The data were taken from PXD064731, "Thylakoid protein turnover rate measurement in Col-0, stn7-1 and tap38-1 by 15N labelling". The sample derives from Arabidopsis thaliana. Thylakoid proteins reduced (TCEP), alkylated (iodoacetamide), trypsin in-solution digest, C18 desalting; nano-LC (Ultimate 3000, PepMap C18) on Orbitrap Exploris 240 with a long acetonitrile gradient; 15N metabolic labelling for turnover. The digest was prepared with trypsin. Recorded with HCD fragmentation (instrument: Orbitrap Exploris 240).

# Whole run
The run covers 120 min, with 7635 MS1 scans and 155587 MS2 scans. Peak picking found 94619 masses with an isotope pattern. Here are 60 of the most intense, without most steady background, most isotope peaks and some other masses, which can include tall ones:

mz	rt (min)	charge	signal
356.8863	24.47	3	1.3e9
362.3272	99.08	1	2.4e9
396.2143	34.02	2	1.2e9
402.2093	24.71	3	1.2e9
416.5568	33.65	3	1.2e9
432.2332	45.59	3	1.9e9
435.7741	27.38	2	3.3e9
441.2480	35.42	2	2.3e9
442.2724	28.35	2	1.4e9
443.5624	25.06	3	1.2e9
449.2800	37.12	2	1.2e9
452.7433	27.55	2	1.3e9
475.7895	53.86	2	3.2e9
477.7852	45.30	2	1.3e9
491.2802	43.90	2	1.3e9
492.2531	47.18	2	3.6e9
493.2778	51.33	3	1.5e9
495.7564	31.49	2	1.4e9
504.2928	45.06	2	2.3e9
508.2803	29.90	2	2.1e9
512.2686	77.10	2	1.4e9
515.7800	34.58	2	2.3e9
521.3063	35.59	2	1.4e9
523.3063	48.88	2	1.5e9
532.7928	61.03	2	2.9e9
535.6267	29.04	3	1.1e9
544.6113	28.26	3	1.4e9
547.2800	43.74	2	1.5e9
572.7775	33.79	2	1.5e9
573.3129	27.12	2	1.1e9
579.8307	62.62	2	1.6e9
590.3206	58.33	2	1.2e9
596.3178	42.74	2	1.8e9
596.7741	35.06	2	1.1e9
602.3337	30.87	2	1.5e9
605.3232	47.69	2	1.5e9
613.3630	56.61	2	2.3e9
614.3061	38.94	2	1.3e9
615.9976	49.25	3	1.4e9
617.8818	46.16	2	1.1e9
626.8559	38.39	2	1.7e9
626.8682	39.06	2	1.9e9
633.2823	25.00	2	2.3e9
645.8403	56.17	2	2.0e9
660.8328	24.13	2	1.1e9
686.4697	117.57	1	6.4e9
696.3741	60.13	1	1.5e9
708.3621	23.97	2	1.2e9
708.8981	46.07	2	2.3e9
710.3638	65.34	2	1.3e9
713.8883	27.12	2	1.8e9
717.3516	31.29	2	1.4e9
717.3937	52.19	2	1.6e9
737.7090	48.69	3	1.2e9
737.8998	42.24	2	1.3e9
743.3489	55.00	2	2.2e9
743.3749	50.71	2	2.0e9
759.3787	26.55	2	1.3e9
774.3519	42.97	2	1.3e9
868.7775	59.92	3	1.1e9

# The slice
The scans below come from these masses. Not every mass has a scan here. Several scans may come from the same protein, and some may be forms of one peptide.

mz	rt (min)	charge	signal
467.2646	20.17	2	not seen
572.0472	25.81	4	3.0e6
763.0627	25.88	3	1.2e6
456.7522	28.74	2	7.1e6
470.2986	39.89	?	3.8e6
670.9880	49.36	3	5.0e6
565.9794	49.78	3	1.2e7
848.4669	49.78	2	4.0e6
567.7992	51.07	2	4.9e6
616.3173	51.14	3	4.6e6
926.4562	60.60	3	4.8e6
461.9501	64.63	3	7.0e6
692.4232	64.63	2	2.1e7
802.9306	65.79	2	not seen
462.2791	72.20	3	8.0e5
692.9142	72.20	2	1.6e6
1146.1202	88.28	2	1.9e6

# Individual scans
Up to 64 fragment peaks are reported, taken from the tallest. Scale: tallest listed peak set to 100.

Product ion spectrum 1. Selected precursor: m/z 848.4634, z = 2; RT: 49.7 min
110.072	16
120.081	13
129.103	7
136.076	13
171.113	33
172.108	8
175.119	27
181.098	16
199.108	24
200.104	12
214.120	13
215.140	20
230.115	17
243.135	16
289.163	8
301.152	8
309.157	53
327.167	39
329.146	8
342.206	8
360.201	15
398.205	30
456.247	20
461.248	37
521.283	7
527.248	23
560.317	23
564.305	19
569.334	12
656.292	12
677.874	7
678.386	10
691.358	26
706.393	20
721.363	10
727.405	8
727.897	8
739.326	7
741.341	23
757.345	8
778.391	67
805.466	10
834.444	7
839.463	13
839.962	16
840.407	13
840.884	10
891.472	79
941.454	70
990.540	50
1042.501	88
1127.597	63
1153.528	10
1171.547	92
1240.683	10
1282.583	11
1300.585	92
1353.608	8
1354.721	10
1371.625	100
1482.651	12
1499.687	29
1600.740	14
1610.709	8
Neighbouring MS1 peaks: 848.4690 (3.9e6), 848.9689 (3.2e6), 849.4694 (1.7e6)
Assignments: imm H = 110.072 | imm F = 120.081 | y1 = 175.119 | a2 = 215.140 | b2 = 243.135 | internal AEQ = 329.146 | b3 = 342.206 | b4 = 456.247 | y4 = 521.283 | y10++ = 564.305 | b5 = 569.334 | y12++ = 677.874 | b6 = 706.393 | y6 = 721.363 | y13++ = 727.405 | b7 = 805.466 | y7 = 834.444 | parent-H2O++ = 839.463 | parent-NH3++ = 839.962 | y8 = 891.472 | y9 = 990.540 | y10 = 1127.597 | y11 = 1240.683 | y12 = 1354.721
Rank 1: EIVNIHVGLAEQAFR
Conf.: secure, 99%
Other candidates: -
Source protein: Protein TIC110, chloroplastic (TIC110, Q8LPR9)

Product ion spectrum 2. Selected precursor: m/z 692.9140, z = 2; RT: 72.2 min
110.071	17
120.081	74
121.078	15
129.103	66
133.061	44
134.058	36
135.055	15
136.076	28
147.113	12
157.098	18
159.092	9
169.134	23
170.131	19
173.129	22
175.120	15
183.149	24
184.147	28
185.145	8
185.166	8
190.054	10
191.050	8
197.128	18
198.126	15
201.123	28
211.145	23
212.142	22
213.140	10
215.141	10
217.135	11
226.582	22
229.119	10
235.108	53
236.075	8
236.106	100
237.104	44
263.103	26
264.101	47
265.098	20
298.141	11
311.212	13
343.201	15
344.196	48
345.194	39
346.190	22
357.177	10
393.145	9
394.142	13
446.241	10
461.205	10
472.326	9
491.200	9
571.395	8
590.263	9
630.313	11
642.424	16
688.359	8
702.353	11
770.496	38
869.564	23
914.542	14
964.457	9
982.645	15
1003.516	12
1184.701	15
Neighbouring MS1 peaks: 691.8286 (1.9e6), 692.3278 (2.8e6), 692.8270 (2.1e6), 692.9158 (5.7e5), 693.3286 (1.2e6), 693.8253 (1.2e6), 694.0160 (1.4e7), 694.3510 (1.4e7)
Assignments: a2 = 173.129 | y1 = 175.120 | b2 = 201.123 | b3-H2O = 298.141 | y4 = 472.326 | y5 = 571.395 | y6 = 642.424 | y7 = 770.496 | y8 = 869.564 | y9 = 982.645 | y11 = 1184.701
Rank 1: LSN(deam)SLVQAVALLR
Conf.: probable, 90%
Other candidates: -
Source protein: Protein TIC110, chloroplastic (TIC110, Q8LPR9)

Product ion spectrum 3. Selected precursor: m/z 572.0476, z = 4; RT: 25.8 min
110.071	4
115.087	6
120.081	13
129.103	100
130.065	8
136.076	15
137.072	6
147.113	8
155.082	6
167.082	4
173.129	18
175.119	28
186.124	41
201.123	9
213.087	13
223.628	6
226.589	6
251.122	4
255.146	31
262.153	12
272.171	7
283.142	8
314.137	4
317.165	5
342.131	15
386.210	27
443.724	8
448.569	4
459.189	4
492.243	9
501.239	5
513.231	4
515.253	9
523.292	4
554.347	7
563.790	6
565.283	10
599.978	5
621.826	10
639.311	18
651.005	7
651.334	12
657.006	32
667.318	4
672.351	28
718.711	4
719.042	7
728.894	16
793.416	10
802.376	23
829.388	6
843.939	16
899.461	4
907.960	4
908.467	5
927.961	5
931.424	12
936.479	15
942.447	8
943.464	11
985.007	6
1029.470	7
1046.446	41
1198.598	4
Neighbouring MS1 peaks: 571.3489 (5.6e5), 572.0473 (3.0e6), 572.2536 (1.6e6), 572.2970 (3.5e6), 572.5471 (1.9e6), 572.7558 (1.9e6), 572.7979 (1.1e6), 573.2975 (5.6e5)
Assignments: y1 = 175.119 | y3++ = 223.628 | internal PGQ = 283.142 | b3 = 317.165 | y6++ = 386.210 | y7++ = 443.724 | y11+++ = 448.569 | y8++ = 501.239 | internal PGQTE = 513.231 | y9++ = 565.283 | y10++ = 621.826 | y17+++ = 657.006 | y11++ = 672.351 | y19+++ = 718.711 | y19+++ 13C = 719.042 | y12++ = 728.894 | y13++ = 793.416 | b8 = 829.388 | y14++ = 843.939 | y15-NH3++ = 899.461 | y15++ = 907.960 | y15++ 13C = 908.467 | y16-NH3++ = 927.961 | y16++ = 936.479 | y17++ = 985.007
Rank 1: MGKPGQTEITLKDDLPDRDR
Conf.: secure, 99%
Other candidates: -
Source protein: Protein TIC110, chloroplastic (TIC110, Q8LPR9)

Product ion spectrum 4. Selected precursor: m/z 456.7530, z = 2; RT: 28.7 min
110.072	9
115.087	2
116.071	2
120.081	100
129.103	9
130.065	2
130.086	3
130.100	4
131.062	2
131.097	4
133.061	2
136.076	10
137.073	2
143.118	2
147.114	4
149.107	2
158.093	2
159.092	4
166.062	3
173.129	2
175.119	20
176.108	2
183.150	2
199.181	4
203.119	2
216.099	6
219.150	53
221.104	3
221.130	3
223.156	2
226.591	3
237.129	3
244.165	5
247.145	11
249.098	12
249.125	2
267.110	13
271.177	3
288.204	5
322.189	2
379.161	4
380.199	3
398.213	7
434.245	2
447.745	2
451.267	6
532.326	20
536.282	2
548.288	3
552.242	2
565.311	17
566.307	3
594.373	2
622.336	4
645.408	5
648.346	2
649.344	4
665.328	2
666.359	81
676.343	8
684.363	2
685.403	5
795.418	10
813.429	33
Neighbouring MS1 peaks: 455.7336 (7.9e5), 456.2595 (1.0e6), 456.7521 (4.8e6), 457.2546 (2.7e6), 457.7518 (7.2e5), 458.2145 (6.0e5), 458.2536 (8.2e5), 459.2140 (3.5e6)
Assignments: imm F = 120.081 | imm Y = 136.076 | y1-NH3 = 158.093 | y1 = 175.119 | internal TN = 216.099 | a2 = 219.150 | internal FT-CO = 221.130 | b2 = 247.145 | internal FT = 249.125 | y2-NH3 = 271.177 | y2 = 288.204 | internal TNY = 379.161 | y6-H2O++ = 398.213 | y3-NH3 = 434.245 | parent-H2O++ = 447.745 | y3 = 451.267 | y4-NH3 = 548.288 | y4 = 565.311 | y5-H2O = 648.346 | y5 = 666.359 | y6-H2O = 795.418 | y6 = 813.429
Rank 1: VFTNYIR
Conf.: secure, 99%
Other candidates: -
Source protein: Protein TIC110, chloroplastic (TIC110, Q8LPR9)

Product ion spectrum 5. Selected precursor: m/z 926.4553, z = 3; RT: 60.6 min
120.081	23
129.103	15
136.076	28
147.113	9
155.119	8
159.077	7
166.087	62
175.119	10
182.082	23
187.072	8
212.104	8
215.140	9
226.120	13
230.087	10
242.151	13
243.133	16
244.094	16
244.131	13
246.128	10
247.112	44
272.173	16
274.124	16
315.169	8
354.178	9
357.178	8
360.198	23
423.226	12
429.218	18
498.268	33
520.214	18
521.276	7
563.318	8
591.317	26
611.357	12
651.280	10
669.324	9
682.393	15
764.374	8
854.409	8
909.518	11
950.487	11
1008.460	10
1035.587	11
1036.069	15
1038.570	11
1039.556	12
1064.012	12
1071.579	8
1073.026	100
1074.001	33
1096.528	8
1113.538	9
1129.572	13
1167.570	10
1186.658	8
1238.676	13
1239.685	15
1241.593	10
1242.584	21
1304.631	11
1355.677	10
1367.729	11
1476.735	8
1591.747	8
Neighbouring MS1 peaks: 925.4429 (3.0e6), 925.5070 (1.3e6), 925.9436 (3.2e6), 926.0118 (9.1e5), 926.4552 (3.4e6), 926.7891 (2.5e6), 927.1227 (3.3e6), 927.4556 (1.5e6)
Assignments: imm F = 120.081 | y1-H2O = 129.103 | y1 = 147.113 | b2 = 247.112 | internal PQQ = 354.178 | b3 = 360.198 | y3 = 423.226 | internal PQQTVD = 669.324 | y7 = 854.409 | y19-H2O++ = 1064.012 | y19++ = 1073.026 | y9 = 1096.528 | y20++ = 1129.572 | y10 = 1167.570 | b22-H2O++ = 1242.584 | y11 = 1304.631 | y13 = 1476.735 | y14 = 1591.747
Rank 1: VM(ox)LC(cam)IPQQTVDTAHAEIC(cam)GTIFEK
Conf.: secure, 99%
Other candidates: -
Source protein: Protein TIC110, chloroplastic (TIC110, Q8LPR9)

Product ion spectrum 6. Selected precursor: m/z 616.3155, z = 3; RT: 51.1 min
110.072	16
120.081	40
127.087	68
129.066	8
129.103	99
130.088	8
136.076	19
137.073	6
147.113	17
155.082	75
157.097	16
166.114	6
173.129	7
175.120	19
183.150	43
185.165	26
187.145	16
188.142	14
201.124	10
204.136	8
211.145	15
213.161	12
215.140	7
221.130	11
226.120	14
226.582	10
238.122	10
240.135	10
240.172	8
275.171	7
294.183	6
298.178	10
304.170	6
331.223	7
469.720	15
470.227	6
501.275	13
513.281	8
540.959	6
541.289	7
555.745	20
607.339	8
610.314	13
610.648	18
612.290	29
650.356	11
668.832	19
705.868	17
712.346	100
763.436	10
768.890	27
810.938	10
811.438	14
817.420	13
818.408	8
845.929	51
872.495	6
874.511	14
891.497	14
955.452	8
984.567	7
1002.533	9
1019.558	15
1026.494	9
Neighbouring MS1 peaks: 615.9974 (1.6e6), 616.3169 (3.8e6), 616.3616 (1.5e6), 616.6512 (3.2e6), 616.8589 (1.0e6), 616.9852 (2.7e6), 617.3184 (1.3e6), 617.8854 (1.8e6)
Assignments: imm F = 120.081 | internal GP-CO = 127.087 | a2 = 129.103 | internal GP = 155.082 | b2 = 157.097 | y2++ = 166.114 | internal IS-CO = 173.129 | y1 = 175.120 | internal PI-CO = 183.150 | internal IS = 201.124 | internal PI = 211.145 | internal PIS = 298.178 | y4++ = 304.170 | y2 = 331.223 | y7++ = 469.720 | y9++ = 555.745 | y4 = 607.339 | parent-H2O+++ = 610.314 | parent-NH3+++ = 610.648 | y10++ = 612.290 | y11++ = 668.832 | y12++ = 712.346 | y13++ = 768.890 | y14++ = 817.420 | y15++ = 845.929 | b10-H2O = 891.497
Rank 1: GVGPISLIGDESDFERR
Conf.: secure, 99%
Other candidates: -
Source protein: Protein TIC110, chloroplastic (TIC110, Q8LPR9)

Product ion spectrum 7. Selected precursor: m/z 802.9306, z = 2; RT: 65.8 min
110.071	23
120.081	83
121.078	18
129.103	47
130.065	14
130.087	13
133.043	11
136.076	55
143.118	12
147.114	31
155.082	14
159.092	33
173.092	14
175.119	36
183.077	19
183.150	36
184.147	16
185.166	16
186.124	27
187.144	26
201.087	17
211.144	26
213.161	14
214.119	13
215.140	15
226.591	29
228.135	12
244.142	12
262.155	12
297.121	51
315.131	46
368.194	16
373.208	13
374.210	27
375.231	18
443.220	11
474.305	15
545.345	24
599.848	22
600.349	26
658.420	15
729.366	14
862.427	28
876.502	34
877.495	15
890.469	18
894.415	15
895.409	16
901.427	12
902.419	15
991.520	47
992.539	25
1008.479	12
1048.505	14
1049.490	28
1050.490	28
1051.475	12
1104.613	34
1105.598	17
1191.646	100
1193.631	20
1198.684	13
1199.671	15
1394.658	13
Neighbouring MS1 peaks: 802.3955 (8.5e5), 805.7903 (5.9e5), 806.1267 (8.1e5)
Assignments: a2 = 173.092 | y1 = 175.119 | b2-H2O = 183.077 | b2 = 201.087 | b3-H2O = 297.121 | b3 = 315.131 | y3 = 375.231 | y4 = 474.305 | y5 = 545.345 | y6 = 658.420 | y8 = 876.502 | y9 = 991.520 | y10 = 1104.613 | y11 = 1191.646
Rank 1: EANVSLDSMIAVSLR
Conf.: probable, 90%
Other candidates: -
Source protein: Protein TIC110, chloroplastic (TIC110, Q8LPR9)

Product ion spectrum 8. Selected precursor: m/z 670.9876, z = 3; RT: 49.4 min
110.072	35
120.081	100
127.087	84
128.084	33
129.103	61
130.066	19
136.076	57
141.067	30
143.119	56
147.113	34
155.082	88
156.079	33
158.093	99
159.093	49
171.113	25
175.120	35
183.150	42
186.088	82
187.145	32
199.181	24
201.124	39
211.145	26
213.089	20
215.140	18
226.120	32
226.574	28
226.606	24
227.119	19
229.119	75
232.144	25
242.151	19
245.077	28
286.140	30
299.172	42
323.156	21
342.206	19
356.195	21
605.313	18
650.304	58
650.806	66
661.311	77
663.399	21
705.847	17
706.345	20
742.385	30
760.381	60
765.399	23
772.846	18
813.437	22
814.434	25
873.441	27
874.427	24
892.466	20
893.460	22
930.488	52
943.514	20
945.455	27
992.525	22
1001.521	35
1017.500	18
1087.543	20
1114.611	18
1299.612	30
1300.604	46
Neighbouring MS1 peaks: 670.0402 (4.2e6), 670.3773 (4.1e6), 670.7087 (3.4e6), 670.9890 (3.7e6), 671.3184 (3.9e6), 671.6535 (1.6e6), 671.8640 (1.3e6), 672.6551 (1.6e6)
Assignments: imm H = 110.072 | a2 = 158.093 | y1 = 175.120 | b2 = 186.088 | y2 = 232.144 | b3 = 299.172 | b4 = 356.195 | y5 = 605.313
Rank 1: NALGIDEPDAAAMHMEIGR
Conf.: probable, 90%
Other candidates: -
Source protein: Protein TIC110, chloroplastic (TIC110, Q8LPR9)

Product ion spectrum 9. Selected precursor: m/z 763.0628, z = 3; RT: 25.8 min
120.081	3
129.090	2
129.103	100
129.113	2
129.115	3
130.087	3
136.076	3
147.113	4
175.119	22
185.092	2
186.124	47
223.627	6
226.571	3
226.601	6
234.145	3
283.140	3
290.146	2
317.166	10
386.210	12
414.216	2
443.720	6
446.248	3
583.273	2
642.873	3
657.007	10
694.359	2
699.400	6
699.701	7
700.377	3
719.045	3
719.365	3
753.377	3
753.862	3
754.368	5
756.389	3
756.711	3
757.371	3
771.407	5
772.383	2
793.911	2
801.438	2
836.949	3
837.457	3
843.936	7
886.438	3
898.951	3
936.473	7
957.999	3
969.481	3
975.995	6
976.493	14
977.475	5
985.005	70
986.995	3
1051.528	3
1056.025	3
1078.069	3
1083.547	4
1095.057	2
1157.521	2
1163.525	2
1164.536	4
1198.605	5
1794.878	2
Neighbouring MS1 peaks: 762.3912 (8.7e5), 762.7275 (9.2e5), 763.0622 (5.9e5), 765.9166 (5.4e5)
Assignments: imm R = 129.113 | y1 = 175.119 | y3++ = 223.627 | internal PGQ = 283.140 | y2 = 290.146 | b3 = 317.166 | y6++ = 386.210 | b4 = 414.216 | y7++ = 443.720 | y3 = 446.248 | y17+++ = 657.007 | y18+++ = 699.701 | b13++ = 700.377 | parent-H2O+++ = 756.389 | parent-NH3+++ = 756.711 | y6 = 771.407 | y14++ = 843.936 | y7 = 886.438 | y15-H2O++ = 898.951 | y16++ = 936.473 | y17-H2O++ = 975.995 | y17-NH3++ = 976.493 | y17++ = 985.005 | b19++ = 1056.025
Rank 1: MGKPGQTEITLKDDLPDRDR selected as M+2
Conf.: probable, 90%
Other candidates: -
Source protein: Protein TIC110, chloroplastic (TIC110, Q8LPR9)

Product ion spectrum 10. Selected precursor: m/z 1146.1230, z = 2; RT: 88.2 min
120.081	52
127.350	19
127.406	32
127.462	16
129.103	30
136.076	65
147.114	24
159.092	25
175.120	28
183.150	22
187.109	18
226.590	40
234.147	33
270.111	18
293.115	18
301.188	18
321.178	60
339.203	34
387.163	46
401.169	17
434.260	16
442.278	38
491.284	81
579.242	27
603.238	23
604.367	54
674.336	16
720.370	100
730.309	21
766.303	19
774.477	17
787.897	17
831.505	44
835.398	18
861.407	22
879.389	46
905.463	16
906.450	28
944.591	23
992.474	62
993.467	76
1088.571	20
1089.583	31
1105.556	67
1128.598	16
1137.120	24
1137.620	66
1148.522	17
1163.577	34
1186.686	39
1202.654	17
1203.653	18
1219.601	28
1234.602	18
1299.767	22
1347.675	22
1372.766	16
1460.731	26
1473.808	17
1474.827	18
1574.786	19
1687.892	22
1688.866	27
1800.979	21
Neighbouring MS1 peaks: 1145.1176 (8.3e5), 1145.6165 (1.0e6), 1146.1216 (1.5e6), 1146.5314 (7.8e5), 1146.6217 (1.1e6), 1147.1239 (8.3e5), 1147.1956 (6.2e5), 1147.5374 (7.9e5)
Assignments: y1-H2O = 129.103 | imm Y = 136.076 | y1 = 147.114 | y2 = 234.147 | internal EY = 293.115 | y3 = 321.178 | b3 = 387.163 | y4 = 434.260 | y5 = 491.284 | b5 = 603.238 | y6 = 604.367 | b11++ = 674.336 | b6 = 766.303 | y8 = 774.477 | b14++ = 787.897 | y9 = 831.505 | b7 = 879.389 | y10 = 944.591 | b8 = 992.474 | b9 = 1105.556 | parent-H2O++ = 1137.120 | parent-NH3++ = 1137.620 | y12 = 1186.686 | b10 = 1219.601 | y13 = 1299.767 | b11 = 1347.675 | b12 = 1460.731 | b14 = 1574.786 | b15 = 1687.892 | b16 = 1800.979
Rank 1: RDDSEYLLLNQLGGILGLSSK
Conf.: secure, 99%
Other candidates: -
Source protein: Protein TIC110, chloroplastic (TIC110, Q8LPR9)

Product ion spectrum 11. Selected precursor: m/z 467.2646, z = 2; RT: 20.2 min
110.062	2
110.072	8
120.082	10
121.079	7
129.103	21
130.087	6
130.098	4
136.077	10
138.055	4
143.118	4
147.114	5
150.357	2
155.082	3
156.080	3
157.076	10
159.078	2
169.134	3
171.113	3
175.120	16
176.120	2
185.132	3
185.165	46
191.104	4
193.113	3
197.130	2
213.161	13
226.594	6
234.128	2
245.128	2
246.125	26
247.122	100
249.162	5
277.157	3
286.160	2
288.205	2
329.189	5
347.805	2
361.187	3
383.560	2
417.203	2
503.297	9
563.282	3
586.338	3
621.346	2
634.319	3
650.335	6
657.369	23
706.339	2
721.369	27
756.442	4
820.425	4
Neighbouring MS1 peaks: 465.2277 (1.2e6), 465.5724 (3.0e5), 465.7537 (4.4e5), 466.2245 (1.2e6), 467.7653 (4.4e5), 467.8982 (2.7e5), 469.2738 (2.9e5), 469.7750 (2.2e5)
Assignments: y1 = 175.120 | a2 = 185.165 | b2 = 213.161 | y2 = 288.205 | y6-CH4SO++ = 329.189 | y6++ = 361.187 | y4 = 503.297 | y5 = 650.335 | y6-CH4SO = 657.369 | y6 = 721.369 | y7-CH4SO = 756.442
Rank 1: LVAM(ox)SQLR
Conf.: secure, 99%
Other candidates: -
Source protein: Protein TIC110, chloroplastic (TIC110, Q8LPR9)

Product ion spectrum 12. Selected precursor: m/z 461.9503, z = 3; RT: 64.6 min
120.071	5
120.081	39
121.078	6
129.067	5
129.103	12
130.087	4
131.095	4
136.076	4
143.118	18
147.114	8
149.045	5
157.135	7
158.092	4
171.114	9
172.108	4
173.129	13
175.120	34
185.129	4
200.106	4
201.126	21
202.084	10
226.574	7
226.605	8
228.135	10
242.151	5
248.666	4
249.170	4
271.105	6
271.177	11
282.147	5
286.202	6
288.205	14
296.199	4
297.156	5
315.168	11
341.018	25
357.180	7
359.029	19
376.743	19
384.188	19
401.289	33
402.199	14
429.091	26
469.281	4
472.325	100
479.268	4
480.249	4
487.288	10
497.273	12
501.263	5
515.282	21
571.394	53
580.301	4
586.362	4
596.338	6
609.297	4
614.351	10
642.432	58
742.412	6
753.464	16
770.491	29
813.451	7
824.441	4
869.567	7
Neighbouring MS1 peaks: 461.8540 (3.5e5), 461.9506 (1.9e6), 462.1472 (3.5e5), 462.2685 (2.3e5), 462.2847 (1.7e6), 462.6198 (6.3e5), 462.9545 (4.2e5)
Compared with scan 2, this peptide measures about 0.98 Da lighter. Recurring here: that scan's b2, y1, y4, y5, y6, y7 and y8.
Assignments: internal AV-CO = 143.118 | internal AL-CO = 157.135 | y1-NH3 = 158.092 | internal AV = 171.114 | internal QA-CO = 172.108 | a2 = 173.129 | y1 = 175.120 | internal AL = 185.129 | internal QA = 200.106 | b2 = 201.126 | internal SN = 202.084 | internal VQ = 228.135 | internal AVA = 242.151 | y2-NH3 = 271.177 | y5++ = 286.202 | y2 = 288.205 | b3-H2O = 297.156 | b3 = 315.168 | b4-H2O = 384.188 | y3 = 401.289 | b4 = 402.199 | y4 = 472.325 | a5 = 487.288 | b5-H2O = 497.273 | b5 = 515.282 | y5 = 571.394 | a6 = 586.362 | b6-H2O = 596.338 | b6 = 614.351 | y6 = 642.432 | b7 = 742.412 | y7-NH3 = 753.464 | y7 = 770.491 | b8 = 813.451 | y8 = 869.567
Rank 1: LSNSLVQAVALLR
Conf.: secure, 99%
Other candidates: -
Source protein: Protein TIC110, chloroplastic (TIC110, Q8LPR9)

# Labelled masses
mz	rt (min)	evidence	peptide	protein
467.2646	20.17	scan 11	LVAM(ox)SQLR	TIC110
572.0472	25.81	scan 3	MGKPGQTEITLKDDLPDRDR	TIC110
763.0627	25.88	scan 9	MGKPGQTEITLKDDLPDRDR selected as M+2	TIC110
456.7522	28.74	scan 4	VFTNYIR	TIC110
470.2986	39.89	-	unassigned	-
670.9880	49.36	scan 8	NALGIDEPDAAAMHMEIGR	TIC110
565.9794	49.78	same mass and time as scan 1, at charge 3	EIVNIHVGLAEQAFR	TIC110
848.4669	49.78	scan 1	EIVNIHVGLAEQAFR	TIC110
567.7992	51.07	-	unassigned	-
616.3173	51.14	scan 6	GVGPISLIGDESDFERR	TIC110
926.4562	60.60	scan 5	VM(ox)LC(cam)IPQQTVDTAHAEIC(cam)GTIFEK	TIC110
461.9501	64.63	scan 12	LSNSLVQAVALLR	TIC110
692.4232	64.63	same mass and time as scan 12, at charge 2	LSNSLVQAVALLR	TIC110
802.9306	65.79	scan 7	EANVSLDSMIAVSLR	TIC110
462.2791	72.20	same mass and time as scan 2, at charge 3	LSN(deam)SLVQAVALLR	TIC110
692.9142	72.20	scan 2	LSN(deam)SLVQAVALLR	TIC110
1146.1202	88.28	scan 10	RDDSEYLLLNQLGGILGLSSK	TIC110

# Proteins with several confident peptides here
- Scans 1, 2, 3, 4, 5, 6, 7, 8, 9, 10, 11 and 12: 10 peptides of Protein TIC110, chloroplastic (TIC110, Q8LPR9). These scans cover residues 221-239, 403-419, 445-452, 545-568, 614-620, 698-717, 746-781, 850-864 and 915-927 of its 1016 residues.